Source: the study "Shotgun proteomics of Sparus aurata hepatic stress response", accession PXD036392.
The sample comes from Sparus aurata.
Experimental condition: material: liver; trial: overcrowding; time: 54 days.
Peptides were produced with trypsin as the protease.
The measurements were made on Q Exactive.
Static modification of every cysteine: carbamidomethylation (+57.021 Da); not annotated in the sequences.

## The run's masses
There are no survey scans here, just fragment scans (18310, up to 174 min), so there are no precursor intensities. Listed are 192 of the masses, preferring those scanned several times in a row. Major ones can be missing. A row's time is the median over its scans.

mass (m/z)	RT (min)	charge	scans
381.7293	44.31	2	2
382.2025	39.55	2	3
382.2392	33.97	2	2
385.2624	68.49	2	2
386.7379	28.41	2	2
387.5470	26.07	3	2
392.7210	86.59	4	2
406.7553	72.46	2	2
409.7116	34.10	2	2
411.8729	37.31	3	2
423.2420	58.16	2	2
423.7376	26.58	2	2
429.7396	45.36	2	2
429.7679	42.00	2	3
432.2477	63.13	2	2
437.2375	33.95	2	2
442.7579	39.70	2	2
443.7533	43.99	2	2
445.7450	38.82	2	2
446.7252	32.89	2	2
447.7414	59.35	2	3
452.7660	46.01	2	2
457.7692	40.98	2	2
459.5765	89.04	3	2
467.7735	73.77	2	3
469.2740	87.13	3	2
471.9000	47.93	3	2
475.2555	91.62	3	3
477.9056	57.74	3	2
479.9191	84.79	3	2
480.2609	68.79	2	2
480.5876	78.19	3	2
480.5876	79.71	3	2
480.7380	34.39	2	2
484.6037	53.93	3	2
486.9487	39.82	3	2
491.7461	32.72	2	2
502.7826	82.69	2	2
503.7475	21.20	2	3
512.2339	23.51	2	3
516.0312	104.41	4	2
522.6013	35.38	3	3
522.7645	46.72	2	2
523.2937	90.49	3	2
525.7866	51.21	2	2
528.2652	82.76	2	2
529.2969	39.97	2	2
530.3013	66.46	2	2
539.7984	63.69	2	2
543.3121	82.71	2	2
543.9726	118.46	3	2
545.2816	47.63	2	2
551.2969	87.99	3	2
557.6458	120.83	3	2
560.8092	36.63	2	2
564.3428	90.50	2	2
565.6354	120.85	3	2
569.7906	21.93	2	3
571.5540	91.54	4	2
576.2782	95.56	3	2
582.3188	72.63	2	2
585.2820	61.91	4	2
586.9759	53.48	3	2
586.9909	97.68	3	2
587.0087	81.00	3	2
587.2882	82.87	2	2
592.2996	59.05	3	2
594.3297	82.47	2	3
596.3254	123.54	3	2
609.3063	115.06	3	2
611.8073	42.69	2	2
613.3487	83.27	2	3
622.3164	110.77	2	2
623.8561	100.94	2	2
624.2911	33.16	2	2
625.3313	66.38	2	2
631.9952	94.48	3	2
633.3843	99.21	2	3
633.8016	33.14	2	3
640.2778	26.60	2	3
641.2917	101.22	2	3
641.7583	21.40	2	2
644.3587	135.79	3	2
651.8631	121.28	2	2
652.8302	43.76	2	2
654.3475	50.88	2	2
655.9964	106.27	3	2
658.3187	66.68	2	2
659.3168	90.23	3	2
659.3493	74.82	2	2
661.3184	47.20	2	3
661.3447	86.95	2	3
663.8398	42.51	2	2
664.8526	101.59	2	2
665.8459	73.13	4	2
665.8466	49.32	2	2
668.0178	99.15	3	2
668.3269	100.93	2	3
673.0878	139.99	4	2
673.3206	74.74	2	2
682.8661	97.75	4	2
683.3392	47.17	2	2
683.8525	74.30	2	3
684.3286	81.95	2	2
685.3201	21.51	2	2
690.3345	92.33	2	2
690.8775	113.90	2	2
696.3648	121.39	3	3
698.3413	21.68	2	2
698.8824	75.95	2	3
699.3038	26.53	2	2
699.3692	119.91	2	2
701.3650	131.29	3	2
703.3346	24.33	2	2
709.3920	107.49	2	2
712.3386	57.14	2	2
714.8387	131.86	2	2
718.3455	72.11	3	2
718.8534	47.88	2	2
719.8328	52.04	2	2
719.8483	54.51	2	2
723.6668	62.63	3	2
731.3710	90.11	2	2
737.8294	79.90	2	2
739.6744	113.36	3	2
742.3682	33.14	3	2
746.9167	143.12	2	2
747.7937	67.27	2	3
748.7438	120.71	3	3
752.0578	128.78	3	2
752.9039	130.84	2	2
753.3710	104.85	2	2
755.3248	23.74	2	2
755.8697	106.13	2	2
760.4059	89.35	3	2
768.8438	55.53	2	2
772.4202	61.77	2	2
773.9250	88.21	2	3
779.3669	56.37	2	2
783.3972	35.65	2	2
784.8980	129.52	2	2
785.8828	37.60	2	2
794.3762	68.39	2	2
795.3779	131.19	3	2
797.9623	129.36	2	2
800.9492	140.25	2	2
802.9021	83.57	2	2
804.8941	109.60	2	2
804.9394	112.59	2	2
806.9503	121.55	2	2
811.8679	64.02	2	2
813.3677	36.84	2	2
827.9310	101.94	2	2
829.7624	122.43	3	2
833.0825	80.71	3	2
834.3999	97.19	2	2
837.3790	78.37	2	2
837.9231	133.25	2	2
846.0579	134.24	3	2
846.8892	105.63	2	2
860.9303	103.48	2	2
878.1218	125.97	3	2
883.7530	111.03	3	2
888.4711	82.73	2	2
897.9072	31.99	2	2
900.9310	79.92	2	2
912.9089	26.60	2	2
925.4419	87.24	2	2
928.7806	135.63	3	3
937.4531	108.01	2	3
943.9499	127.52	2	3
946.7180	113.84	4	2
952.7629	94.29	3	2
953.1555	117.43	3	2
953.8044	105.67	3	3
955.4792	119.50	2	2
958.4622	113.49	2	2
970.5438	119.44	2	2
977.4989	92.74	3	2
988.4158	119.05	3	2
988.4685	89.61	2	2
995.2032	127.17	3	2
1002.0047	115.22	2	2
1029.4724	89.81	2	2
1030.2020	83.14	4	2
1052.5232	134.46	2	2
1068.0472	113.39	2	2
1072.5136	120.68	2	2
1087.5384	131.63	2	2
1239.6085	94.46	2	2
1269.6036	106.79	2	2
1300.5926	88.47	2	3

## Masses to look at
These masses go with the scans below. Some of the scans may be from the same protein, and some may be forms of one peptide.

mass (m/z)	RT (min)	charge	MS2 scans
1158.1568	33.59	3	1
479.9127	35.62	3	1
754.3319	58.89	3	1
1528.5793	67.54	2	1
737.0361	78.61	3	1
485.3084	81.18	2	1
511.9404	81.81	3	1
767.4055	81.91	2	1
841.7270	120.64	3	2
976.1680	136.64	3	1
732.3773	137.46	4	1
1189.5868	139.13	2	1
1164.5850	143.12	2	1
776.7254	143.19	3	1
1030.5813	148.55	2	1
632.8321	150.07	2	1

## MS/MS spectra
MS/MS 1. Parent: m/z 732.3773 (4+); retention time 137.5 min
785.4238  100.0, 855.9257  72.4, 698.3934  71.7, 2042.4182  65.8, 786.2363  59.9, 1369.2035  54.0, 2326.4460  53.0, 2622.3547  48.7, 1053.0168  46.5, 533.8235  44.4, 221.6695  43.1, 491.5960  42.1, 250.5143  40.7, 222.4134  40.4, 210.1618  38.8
Proposed peptide: SINDAYVLLNLGDSVTTDHISPAGNIAR (60%) or anything else (40%)
Protein: Cytoplasmic aconitate hydratase (ACO1, A0A671UBD4), if the peptide is right
Assignments: y_8 = 785.4238, y_17 2+ = 855.9257, y_7 = 698.3934

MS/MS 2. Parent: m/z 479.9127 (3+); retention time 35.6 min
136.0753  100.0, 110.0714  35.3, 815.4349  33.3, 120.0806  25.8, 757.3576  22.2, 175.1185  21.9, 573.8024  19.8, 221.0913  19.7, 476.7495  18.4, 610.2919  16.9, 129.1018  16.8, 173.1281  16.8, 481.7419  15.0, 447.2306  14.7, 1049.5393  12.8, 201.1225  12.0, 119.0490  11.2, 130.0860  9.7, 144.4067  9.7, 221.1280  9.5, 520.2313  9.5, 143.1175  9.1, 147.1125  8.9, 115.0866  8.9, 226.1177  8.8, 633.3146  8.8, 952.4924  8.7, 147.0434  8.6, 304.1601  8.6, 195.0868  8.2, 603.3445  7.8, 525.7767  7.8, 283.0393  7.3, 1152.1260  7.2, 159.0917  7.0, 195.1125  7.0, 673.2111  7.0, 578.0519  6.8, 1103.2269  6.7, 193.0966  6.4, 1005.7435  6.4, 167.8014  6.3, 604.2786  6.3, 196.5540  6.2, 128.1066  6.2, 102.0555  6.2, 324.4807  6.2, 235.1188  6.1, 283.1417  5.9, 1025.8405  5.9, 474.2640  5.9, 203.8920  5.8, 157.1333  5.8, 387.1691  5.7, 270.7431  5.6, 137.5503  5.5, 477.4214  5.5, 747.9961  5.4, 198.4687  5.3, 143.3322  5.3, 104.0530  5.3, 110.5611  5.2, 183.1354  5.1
Proposed peptide: YGAPPHGGGGIGLER (99%)
Protein: Aspartate--tRNA ligase, cytoplasmic (DARS1, A0A671XKG4)
Assignments: immonium Y = 136.0753, immonium H = 110.0714, y_9 = 815.4349, y_1 = 175.1185, y_12 2+ = 573.8024, b_2 = 221.0913, y_10 2+ = 476.7495, y_11 = 1049.5393, GAP internal = 226.1177, y_10 = 952.4924, y_2 = 304.1601, a_2 = 193.0966, immonium E = 102.0555, y_4 = 474.2640

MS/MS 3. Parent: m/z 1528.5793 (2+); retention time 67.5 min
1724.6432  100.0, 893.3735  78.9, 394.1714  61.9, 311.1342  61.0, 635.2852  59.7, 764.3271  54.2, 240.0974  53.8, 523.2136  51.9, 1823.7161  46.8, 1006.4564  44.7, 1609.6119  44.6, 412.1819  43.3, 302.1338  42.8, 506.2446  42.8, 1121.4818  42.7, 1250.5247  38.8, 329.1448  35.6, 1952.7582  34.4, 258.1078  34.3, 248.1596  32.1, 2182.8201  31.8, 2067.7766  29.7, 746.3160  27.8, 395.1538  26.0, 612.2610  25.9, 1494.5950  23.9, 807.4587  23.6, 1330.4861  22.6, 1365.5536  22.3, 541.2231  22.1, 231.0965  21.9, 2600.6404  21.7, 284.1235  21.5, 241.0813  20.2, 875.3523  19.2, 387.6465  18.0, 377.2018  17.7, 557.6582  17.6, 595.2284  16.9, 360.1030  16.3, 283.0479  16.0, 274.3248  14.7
Proposed peptide: EQATEADEDDEVDDEDEDLEEEEETK (99%)
Protein: Calreticulin (calr3b, A0A671YW03)
Assignments: y_14 = 1724.6432, y_7 = 893.3735, b_3-H2O = 311.1342, y_5 = 635.2852, y_6 = 764.3271, b_2-H2O = 240.0974, y_15 = 1823.7161, y_8 = 1006.4564, y_13 = 1609.6119, b_4-H2O = 412.1819, ATE internal = 302.1338, y_4 = 506.2446, y_9 = 1121.4818, y_10 = 1250.5247, b_3 = 329.1448, y_16 = 1952.7582, b_2 = 258.1078, y_2 = 248.1596, y_18 = 2182.8201, y_17 = 2067.7766, y_6-H2O = 746.3160, b_6-H2O = 612.2610, y_12 = 1494.5950, y_11 = 1365.5536, b_5-H2O = 541.2231, TE internal = 231.0965, ATE-H2O internal = 284.1235, b_2-NH3 = 241.0813, y_3 = 377.2018, DED internal = 360.1030

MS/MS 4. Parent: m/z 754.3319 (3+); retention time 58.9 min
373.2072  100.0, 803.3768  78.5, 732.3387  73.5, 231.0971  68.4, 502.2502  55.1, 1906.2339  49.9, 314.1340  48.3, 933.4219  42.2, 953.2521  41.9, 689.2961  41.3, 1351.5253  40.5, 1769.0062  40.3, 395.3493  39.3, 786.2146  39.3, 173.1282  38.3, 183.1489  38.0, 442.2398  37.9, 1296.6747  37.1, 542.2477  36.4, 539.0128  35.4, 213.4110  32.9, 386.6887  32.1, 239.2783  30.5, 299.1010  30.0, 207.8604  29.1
Proposed peptide: TETVEEPIDEDAEATEEPEK (90%)
Protein: Endoplasmin (HSP90B1, A0A671XH81)
Assignments: y_3 = 373.2072, y_7 = 803.3768, y_6 = 732.3387, b_2 = 231.0971, y_4 = 502.2502, b_3-H2O = 314.1340, b_6 = 689.2961, b_5-H2O = 542.2477

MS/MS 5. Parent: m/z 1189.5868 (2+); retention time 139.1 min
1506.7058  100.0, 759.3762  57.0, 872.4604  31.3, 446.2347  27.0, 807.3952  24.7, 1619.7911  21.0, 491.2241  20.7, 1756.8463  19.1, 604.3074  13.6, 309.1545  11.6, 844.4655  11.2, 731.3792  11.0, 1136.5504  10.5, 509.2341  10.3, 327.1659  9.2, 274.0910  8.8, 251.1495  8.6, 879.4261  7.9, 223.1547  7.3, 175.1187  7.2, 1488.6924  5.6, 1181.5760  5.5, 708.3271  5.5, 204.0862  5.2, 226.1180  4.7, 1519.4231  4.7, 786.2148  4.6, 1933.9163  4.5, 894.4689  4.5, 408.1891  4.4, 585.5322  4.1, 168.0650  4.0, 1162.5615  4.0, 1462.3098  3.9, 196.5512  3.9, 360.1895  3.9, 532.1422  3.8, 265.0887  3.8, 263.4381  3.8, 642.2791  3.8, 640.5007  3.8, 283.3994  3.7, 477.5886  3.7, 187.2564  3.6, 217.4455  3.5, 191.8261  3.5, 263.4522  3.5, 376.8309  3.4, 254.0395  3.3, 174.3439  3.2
Proposed peptide: [Gln->pyro-Glu]-QAPQTIHLPTGDTLDVFDAAER (90%)
Protein: Cytoplasmic aconitate hydratase (ACO1, A0A671UBD4)
Assignments: y_14 = 1506.7058, b_7 = 759.3762, b_8 = 872.4604, y_4 = 446.2347, y_7 = 807.3952, y_15 = 1619.7911, b_5-H2O = 491.2241, y_16 = 1756.8463, b_6-H2O = 604.3074, PQT-H2O internal = 309.1545, a_8 = 844.4655, a_7 = 731.3792, y_10 = 1136.5504, b_5 = 509.2341, PQT internal = 327.1659, IH internal = 251.1495, IH-CO internal = 223.1547, y_1 = 175.1187, y_14-H2O = 1488.6924, y_6 = 708.3271, PQ internal = 226.1180, b_4 = 408.1891

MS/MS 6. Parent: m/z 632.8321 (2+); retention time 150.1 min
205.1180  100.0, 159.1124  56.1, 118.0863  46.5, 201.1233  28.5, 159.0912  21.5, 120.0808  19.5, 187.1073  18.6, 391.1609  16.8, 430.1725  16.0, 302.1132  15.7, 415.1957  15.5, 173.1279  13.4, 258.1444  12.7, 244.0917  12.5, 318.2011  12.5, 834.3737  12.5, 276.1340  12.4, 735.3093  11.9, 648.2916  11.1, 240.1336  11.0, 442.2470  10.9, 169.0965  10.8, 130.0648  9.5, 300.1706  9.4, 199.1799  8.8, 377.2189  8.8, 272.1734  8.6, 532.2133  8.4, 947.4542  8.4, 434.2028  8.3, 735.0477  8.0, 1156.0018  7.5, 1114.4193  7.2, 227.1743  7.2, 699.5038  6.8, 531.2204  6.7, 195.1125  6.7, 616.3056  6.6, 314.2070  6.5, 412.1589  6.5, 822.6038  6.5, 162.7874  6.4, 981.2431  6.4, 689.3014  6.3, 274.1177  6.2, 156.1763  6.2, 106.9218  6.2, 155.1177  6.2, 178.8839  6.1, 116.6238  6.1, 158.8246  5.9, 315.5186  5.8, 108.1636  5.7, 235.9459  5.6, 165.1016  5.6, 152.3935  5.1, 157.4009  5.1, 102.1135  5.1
Proposed peptide: VSAFQDWILSV (99%)
Protein: Elastase-1-like (LOC115570425, A0A671XNM8)
Assignments: y_2 = 205.1180, a_2 = 159.1124, y_1 = 118.0863, LS internal = 201.1233, immonium W = 159.0912, immonium F = 120.0808, b_2 = 187.1073, FQD internal = 391.1609, QDW internal = 430.1725, DW internal = 302.1132, DWI internal = 415.1957, LS-CO internal = 173.1279, b_3 = 258.1444, QD internal = 244.0917, y_3 = 318.2011, b_7 = 834.3737, FQ internal = 276.1340, b_6 = 648.2916, b_3-H2O = 240.1336, b_2-H2O = 169.0965, WI internal = 300.1706, IL-CO internal = 199.1799, WI-CO internal = 272.1734, b_8 = 947.4542, SAFQ internal = 434.2028, IL internal = 227.1743, ILS internal = 314.2070, DW-CO internal = 274.1177

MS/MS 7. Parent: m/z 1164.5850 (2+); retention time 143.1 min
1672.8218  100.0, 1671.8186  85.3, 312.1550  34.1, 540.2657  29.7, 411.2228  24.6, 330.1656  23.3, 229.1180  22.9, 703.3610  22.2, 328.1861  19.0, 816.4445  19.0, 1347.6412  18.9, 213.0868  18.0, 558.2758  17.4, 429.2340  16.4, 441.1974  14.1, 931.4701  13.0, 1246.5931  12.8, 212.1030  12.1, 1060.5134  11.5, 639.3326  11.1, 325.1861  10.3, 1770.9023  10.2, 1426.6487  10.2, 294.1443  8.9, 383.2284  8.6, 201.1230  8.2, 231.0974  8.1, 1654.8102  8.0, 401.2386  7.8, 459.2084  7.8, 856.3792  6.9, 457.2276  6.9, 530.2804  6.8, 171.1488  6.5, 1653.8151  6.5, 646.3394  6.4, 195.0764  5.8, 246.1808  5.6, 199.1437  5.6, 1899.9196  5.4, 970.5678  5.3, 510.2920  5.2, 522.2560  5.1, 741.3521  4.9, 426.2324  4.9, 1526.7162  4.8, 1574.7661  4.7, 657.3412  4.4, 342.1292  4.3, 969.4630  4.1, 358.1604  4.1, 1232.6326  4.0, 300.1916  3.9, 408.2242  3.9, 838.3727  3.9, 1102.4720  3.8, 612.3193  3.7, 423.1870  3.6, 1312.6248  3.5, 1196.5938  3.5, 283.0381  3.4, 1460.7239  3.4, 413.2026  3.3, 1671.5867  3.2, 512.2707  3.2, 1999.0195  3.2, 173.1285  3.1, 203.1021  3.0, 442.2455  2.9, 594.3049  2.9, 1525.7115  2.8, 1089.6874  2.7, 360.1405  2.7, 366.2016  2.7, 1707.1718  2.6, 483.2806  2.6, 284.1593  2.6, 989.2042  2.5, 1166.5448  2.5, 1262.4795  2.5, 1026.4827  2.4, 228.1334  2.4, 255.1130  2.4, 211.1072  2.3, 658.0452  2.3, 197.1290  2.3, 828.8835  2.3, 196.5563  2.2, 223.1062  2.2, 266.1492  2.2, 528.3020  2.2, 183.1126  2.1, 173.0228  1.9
Proposed peptide: ETVVEVPNITWEDIGGLDDVK (99%)
Protein: Transitional endoplasmic reticulum ATPase (VCP, A0A671VWG5)
Assignments: y_15 isotope = 1672.8218, y_15 = 1671.8186, b_3-H2O = 312.1550, b_5-H2O = 540.2657, b_4-H2O = 411.2228, b_3 = 330.1656, VE internal = 229.1180, y_7 = 703.3610, VVE internal = 328.1861, y_8 = 816.4445, y_12 = 1347.6412, b_2-H2O = 213.0868, b_5 = 558.2758, b_4 = 429.2340, y_9 = 931.4701, y_11 = 1246.5931, PN internal = 212.1030, y_10 = 1060.5134, b_6-H2O = 639.3326, PNI internal = 325.1861, y_16 = 1770.9023, TV internal = 201.1230, b_2 = 231.0974, y_15-H2O isotope = 1654.8102, a_4 = 401.2386, y_4-NH3 = 459.2084, a_5 = 530.2804, VV-CO internal = 171.1488, y_15-H2O = 1653.8151, y_6 = 646.3394, y_2 = 246.1808, VV internal = 199.1437, y_17 = 1899.9196, PNITWE internal = 741.3521, PNIT internal = 426.2324, y_14 = 1574.7661, b_6 = 657.3412, EDI internal = 358.1604, TVV internal = 300.1916, y_13 = 1460.7239, TV-CO internal = 173.1285, a_2 = 203.1021, NI internal = 228.1334, VE-H2O internal = 211.1072, VP internal = 197.1290, TV-H2O internal = 183.1126

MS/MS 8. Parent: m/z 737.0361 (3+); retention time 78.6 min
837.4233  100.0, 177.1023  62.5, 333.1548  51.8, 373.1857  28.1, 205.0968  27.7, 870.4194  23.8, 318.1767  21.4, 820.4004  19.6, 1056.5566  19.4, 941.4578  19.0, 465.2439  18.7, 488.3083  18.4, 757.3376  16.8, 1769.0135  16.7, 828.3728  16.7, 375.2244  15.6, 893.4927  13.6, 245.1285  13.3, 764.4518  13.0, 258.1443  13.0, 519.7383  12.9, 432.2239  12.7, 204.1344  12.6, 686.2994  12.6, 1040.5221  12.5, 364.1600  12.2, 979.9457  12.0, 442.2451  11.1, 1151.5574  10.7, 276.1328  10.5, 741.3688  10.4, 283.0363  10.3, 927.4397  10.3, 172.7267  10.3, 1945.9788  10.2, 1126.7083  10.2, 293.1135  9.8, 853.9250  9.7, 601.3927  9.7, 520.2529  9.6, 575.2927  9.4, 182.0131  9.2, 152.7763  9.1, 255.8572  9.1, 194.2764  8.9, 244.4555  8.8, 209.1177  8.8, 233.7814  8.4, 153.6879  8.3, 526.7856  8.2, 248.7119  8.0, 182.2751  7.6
Proposed peptide: GFQVAPEHHNAAIPFQFNGK (90%)
Protein: Cytoplasmic aconitate hydratase (ACO1, A0A671UBD4)
Assignments: y_7 = 837.4233, a_2 = 177.1023, b_3 = 333.1548, PFQ internal = 373.1857, b_2 = 205.0968, y_3 = 318.1767, y_7-NH3 = 820.4004, y_4 = 465.2439, b_4 = 432.2239, y_2 = 204.1344, PEHHNA internal = 686.2994, PEH internal = 364.1600, y_15 2+ = 853.9250, PFQF internal = 520.2529

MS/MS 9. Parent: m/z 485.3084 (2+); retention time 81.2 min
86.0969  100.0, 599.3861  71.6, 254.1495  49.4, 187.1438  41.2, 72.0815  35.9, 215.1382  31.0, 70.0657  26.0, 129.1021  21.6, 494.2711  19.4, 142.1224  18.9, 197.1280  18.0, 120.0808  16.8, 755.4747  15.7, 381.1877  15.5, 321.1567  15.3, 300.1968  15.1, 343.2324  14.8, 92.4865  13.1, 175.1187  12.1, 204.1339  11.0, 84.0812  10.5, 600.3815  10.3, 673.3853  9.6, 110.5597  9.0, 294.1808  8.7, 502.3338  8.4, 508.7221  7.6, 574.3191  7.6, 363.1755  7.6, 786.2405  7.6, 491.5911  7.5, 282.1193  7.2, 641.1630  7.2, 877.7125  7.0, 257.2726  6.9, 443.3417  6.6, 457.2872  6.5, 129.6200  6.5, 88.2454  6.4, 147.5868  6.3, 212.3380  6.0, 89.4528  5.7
Proposed peptide: LTGVPTLLR (99%)
Protein: Thioredoxin domain-containing protein 17 (TXNDC17, A0A671TLT8)
Assignments: immonium L/I = 86.0969, y_5 = 599.3861, b_3-H2O = 254.1495, a_2 = 187.1438, immonium V = 72.0815, b_2 = 215.1382, immonium P = 70.0657, b_2-H2O = 197.1280, y_7 = 755.4747, y_5 2+ = 300.1968, y_1 = 175.1187, y_4 = 502.3338
Likely interfering peptide: HGSVIM[Oxidation]AAVGEAIGK (3+), giving y_2 = 204.1339, b_3 = 282.1193, b_4 = 381.1877, b_5 = 494.2711, y_6 = 574.3191, y_7 = 673.3853

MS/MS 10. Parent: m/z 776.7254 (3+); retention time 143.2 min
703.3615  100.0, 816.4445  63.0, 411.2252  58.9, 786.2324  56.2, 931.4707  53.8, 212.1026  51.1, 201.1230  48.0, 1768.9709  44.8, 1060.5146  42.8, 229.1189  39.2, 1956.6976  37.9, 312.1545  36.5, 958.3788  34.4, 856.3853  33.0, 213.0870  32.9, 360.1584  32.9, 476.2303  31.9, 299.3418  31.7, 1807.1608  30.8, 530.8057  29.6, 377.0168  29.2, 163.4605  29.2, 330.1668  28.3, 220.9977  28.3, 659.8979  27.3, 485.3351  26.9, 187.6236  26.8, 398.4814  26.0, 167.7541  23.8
Same neutral mass as scan 7, in a different charge state and at about the same time. The peaks in common include that scan's b_3, y_7, y_8, y_9 and y_10.
Proposed peptide: ETVVEVPNITWEDIGGLDDVK (90%)
Protein: Transitional endoplasmic reticulum ATPase (VCP, A0A671VWG5)
Assignments: y_7 = 703.3615, y_8 = 816.4445, b_4-H2O = 411.2252, y_9 = 931.4707, y_10 = 1060.5146, b_3-H2O = 312.1545, b_2-H2O = 213.0870, y_4 = 476.2303, b_3 = 330.1668

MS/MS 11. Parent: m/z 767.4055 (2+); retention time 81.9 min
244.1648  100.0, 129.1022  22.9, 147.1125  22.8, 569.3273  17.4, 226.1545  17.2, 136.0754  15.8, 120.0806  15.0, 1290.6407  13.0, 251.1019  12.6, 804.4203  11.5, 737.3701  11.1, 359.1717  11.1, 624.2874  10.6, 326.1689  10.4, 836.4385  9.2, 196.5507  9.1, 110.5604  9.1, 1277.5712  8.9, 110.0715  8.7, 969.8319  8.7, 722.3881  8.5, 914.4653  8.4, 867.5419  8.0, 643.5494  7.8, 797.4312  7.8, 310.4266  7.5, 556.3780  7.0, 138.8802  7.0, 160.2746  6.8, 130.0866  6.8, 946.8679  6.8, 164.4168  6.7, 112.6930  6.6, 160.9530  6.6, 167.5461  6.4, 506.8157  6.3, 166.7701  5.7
Proposed peptide: NPFQHIVEPLDPK (99%)
Protein: Cytoplasmic aconitate hydratase (ACO1, A0A671UBD4)
Assignments: y_2 = 244.1648, y_1-H2O = 129.1022, y_1 = 147.1125, y_5 = 569.3273, y_2-H2O = 226.1545, immonium F = 120.0806, b_11 = 1290.6407, b_6 = 737.3701, b_3 = 359.1717, b_5 = 624.2874, VEP internal = 326.1689, b_7 = 836.4385, immonium H = 110.0715, y_7 = 797.4312, y_1-NH3 = 130.0866

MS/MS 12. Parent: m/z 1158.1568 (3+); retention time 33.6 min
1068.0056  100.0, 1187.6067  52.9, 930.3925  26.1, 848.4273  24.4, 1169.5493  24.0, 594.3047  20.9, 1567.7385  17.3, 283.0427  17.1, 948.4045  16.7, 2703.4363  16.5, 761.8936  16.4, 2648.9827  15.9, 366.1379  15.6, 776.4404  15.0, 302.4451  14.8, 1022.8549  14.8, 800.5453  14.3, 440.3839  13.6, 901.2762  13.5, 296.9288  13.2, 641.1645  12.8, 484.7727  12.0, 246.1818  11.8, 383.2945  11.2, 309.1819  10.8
Proposed peptide: no confident match

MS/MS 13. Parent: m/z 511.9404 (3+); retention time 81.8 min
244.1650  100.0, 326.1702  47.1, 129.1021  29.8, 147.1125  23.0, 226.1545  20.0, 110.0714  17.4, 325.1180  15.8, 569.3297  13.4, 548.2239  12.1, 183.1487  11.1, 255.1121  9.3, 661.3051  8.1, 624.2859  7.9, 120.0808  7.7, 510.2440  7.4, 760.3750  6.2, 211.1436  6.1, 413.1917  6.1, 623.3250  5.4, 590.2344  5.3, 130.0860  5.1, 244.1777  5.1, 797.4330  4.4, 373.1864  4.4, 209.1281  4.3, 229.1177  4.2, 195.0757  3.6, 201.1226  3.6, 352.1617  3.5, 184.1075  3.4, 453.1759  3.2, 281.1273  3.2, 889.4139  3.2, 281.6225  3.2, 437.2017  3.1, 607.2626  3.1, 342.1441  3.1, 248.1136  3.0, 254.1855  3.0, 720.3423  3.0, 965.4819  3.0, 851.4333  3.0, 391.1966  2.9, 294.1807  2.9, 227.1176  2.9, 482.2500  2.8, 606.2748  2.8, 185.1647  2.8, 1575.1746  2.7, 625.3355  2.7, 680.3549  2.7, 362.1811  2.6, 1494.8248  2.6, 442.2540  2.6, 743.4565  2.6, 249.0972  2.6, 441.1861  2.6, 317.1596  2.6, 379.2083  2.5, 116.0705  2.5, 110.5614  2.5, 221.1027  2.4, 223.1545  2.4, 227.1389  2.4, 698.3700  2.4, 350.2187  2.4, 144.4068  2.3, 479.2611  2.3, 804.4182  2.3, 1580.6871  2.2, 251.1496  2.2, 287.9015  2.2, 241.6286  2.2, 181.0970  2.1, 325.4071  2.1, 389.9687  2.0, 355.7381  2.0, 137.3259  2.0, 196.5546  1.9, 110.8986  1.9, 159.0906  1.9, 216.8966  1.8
Same neutral mass as scan 11, at another charge and at about the same time. Recurring here: scan 11's b_5, y_1, y_2, y_5 and y_7.
Proposed peptide: NPFQHIVEPLDPK (99%)
Protein: Cytoplasmic aconitate hydratase (ACO1, A0A671UBD4)
Assignments: y_2 = 244.1650, VEP internal = 326.1702, y_1-H2O = 129.1021, y_1 = 147.1125, y_2-H2O = 226.1545, immonium H = 110.0714, y_5 = 569.3297, b_5 = 624.2859, immonium F = 120.0808, PFQH internal = 510.2440, FQH internal = 413.1917, PFQHI internal = 623.3250, y_1-NH3 = 130.0860, y_7 = 797.4330, PFQ internal = 373.1864, b_2-NH3 = 195.0757, a_2 = 184.1075, b_5-NH3 = 607.2626, b_3-NH3 = 342.1441, b_6-NH3 = 720.3423, b_8 = 965.4819, b_5-H2O = 606.2748, y_6-H2O = 680.3549, QHI internal = 379.2083, y_2-NH3 = 227.1389, y_6 = 698.3700, HIV internal = 350.2187, HIVE internal = 479.2611

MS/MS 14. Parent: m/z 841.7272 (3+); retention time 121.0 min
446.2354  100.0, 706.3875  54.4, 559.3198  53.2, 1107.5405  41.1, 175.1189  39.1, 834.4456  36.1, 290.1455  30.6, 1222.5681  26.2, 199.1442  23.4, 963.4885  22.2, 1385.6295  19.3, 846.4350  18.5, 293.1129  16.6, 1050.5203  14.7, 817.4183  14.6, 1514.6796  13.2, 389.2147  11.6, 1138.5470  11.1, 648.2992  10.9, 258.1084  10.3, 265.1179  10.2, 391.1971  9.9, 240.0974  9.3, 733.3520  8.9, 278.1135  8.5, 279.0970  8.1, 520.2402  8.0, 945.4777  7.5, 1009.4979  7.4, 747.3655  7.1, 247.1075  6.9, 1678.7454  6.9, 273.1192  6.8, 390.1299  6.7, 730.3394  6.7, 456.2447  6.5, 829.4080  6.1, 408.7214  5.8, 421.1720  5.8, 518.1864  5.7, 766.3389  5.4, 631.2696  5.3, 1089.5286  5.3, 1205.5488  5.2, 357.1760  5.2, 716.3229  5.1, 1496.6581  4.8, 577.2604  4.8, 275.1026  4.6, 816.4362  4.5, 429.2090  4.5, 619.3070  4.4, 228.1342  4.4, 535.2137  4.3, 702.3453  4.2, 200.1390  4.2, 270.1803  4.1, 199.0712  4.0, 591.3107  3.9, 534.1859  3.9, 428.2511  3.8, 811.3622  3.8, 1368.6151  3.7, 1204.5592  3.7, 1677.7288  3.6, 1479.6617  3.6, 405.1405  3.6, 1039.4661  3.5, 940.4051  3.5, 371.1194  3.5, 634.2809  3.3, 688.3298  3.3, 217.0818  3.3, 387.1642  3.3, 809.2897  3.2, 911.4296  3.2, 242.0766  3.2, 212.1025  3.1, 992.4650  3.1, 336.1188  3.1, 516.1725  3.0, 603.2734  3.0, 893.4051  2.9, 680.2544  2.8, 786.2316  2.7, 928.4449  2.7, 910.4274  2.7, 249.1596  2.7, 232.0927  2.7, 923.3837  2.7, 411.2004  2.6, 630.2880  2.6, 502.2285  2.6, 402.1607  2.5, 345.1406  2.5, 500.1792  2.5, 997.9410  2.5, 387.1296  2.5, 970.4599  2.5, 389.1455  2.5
Proposed peptide: VVAGEYNLYEYDGSEQFIGVDR (99%)
Protein: Elastase-1-like (LOC115570425, A0A671XNM8)
Assignments: y_4 = 446.2354, y_6 = 706.3875, y_5 = 559.3198, y_10 = 1107.5405, y_1 = 175.1189, y_7 = 834.4456, y_2 = 290.1455, y_11 = 1222.5681, b_2 = 199.1442, y_8 = 963.4885, y_12 = 1385.6295, b_8 = 846.4350, EY internal = 293.1129, y_9 = 1050.5203, y_7-NH3 = 817.4183, y_13 = 1514.6796, y_3 = 389.2147, b_10 = 1138.5470, EQ internal = 258.1084, EY-CO internal = 265.1179, YNL internal = 391.1971, EQ-H2O internal = 240.0974, b_7 = 733.3520, YN internal = 278.1135, YD internal = 279.0970, EYNL internal = 520.2402, y_8-H2O = 945.4777, b_9 = 1009.4979, y_14 isotope = 1678.7454, y_2-NH3 = 273.1192, b_5 = 456.2447, b_8-NH3 = 829.4080, y_7-H2O 2+ = 408.7214, AGEY internal = 421.1720, y_10-H2O = 1089.5286, y_11-NH3 = 1205.5488, VAGE internal = 357.1760, b_7-NH3 = 716.3229, y_13-H2O = 1496.6581, EY-H2O internal = 275.1026, y_7-H2O = 816.4362, y_4-NH3 = 429.2090, b_6 = 619.3070, NL internal = 228.1342, NL-CO internal = 200.1390, b_3 = 270.1803, SE-H2O internal = 199.0712, a_6 = 591.3107, a_5 = 428.2511, y_12-NH3 = 1368.6151, y_11-H2O = 1204.5592, y_14 = 1677.7288, SE internal = 217.0818, b_9-NH3 = 992.4650, YDG internal = 336.1188, y_11-NH3 2+ = 603.2734, GSEQ internal = 402.1607, SEQ internal = 345.1406

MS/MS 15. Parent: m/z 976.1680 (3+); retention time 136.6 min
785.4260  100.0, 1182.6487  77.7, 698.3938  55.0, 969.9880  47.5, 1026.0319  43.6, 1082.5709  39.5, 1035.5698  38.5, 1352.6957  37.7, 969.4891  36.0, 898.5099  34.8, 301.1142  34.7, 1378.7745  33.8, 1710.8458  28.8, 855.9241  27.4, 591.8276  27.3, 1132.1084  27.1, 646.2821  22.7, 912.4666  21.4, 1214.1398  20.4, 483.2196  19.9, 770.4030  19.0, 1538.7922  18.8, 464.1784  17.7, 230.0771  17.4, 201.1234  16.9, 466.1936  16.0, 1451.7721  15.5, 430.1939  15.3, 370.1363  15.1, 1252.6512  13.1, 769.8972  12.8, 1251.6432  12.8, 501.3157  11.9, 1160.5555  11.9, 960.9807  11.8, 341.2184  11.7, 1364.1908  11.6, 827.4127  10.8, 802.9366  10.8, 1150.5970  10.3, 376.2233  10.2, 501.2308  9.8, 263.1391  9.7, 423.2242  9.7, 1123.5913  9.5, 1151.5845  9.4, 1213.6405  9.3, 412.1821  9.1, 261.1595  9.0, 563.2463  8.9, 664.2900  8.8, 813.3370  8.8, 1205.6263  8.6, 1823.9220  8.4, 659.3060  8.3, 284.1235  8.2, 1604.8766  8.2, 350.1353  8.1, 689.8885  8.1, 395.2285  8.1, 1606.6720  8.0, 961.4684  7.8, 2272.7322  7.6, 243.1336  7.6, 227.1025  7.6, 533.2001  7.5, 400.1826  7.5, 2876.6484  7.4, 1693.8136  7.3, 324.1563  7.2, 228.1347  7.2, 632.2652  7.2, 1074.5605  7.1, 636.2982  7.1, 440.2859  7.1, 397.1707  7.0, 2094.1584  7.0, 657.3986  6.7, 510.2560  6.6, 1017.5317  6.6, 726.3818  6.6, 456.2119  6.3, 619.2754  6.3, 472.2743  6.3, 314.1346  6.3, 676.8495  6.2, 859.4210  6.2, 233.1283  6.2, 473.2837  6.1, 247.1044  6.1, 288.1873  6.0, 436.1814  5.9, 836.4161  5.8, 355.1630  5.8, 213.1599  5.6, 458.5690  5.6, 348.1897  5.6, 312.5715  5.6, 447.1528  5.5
Proposed peptide: SINDAYVLLNLGDSVTTDHISPAGNIAR (99%)
Protein: Cytoplasmic aconitate hydratase (ACO1, A0A671UBD4)
Assignments: y_8 = 785.4260, y_7 = 698.3938, y_19 2+ isotope = 969.9880, y_20 2+ = 1026.0319, y_21 2+ = 1082.5709, y_10 = 1035.5698, y_13 = 1352.6957, y_19 2+ = 969.4891, y_9 = 898.5099, NDA internal = 301.1142, y_17 = 1710.8458, y_17 2+ = 855.9241, y_22 2+ = 1132.1084, b_6-H2O = 646.2821, y_18 2+ = 912.4666, y_23 2+ isotope = 1214.1398, b_5-H2O = 483.2196, y_15 2+ isotope = 770.4030, y_15 = 1538.7922, NDAY internal = 464.1784, ND internal = 230.0771, b_2 = 201.1234, y_14 = 1451.7721, b_4 = 430.1939, y_12 isotope = 1252.6512, y_15 2+ = 769.8972, y_12 = 1251.6432, y_19-NH3 2+ = 960.9807, LLN internal = 341.2184, y_16 2+ = 827.4127, y_11 = 1150.5970, YVL internal = 376.2233, b_5 = 501.2308, YV internal = 263.1391, y_22-NH3 2+ = 1123.5913, y_23 2+ = 1213.6405, b_4-H2O = 412.1821, b_6 = 664.2900, y_18 = 1823.9220, DAY internal = 350.1353, NLGD internal = 400.1826, y_17-NH3 = 1693.8136, IN internal = 228.1347, a_6 = 636.2982, VLLN internal = 440.2859, y_14 2+ = 726.3818, y_13 2+ = 676.8495, b_8-NH3 = 859.4210, y_4 = 473.2837, VL internal = 213.1599

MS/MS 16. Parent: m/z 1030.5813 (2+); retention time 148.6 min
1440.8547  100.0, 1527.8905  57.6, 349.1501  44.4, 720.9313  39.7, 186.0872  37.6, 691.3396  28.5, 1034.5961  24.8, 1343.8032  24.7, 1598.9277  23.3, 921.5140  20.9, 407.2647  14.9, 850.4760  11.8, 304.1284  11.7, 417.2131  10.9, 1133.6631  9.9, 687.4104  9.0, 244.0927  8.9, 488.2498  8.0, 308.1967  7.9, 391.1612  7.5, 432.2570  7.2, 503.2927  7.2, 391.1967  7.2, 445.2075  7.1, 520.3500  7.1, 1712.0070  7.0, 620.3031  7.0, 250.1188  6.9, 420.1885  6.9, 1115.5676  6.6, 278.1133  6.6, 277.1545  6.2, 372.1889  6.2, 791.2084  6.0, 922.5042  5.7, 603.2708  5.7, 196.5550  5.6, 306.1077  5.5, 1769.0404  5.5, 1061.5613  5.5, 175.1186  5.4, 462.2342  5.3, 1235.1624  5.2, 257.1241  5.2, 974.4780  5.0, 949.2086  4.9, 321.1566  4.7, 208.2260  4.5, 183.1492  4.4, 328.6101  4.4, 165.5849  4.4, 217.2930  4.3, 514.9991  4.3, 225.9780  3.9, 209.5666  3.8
Proposed peptide: ANYLASPPLVIAYAIAGTVR (99%)
Protein: Cytoplasmic aconitate hydratase (ACO1, A0A671UBD4)
Assignments: y_14 = 1440.8547, y_15 = 1527.8905, b_3 = 349.1501, y_14 2+ = 720.9313, b_2 = 186.0872, y_10 = 1034.5961, y_13 = 1343.8032, y_16 = 1598.9277, y_9 = 921.5140, PPLV internal = 407.2647, y_8 = 850.4760, y_11 = 1133.6631, y_7 = 687.4104, PPL internal = 308.1967, y_4 = 432.2570, y_5 = 503.2927, NYL internal = 391.1967, b_4-NH3 = 445.2075, PPLVI internal = 520.3500, y_17 = 1712.0070, b_6 = 620.3031, NY-CO internal = 250.1188, NY internal = 278.1133, YL internal = 277.1545, b_6-NH3 = 603.2708, y_1 = 175.1186, b_4 = 462.2342, a_3 = 321.1566

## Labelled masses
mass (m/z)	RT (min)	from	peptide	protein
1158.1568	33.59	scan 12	not assigned	-
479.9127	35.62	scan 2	YGAPPHGGGGIGLER	DARS1
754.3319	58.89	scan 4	TETVEEPIDEDAEATEEPEK	HSP90B1
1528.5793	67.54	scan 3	EQATEADEDDEVDDEDEDLEEEEETK	calr3b
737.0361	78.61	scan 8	GFQVAPEHHNAAIPFQFNGK	ACO1
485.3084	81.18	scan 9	LTGVPTLLR	TXNDC17
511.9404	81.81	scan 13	NPFQHIVEPLDPK	ACO1
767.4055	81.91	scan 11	NPFQHIVEPLDPK	ACO1
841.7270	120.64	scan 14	VVAGEYNLYEYDGSEQFIGVDR	Elastase-1-like (A0A671XNM8)
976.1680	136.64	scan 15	SINDAYVLLNLGDSVTTDHISPAGNIAR	ACO1
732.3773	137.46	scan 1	SINDAYVLLNLGDSVTTDHISPAGNIAR (uncertain)	ACO1, if the peptide is right
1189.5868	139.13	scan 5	[Gln->pyro-Glu]-QAPQTIHLPTGDTLDVFDAAER	ACO1
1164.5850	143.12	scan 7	ETVVEVPNITWEDIGGLDDVK	VCP
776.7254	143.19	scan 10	ETVVEVPNITWEDIGGLDDVK	VCP
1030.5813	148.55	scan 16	ANYLASPPLVIAYAIAGTVR	ACO1
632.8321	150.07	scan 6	VSAFQDWILSV	Elastase-1-like (A0A671XNM8)

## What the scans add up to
- Scans 5, 8, 11, 13, 15 and 16: 5 peptides of Cytoplasmic aconitate hydratase (ACO1, A0A671UBD4). These scans cover residues 16-28, 414-433, 561-580, 674-701 and 750-771 of its 903 residues. Scan 1 may belong here too.
- Scans 6 and 14: 2 peptides of Elastase-1-like (LOC115570425, A0A671XNM8). These scans cover residues 98-119 and 268-278 of its 279 residues.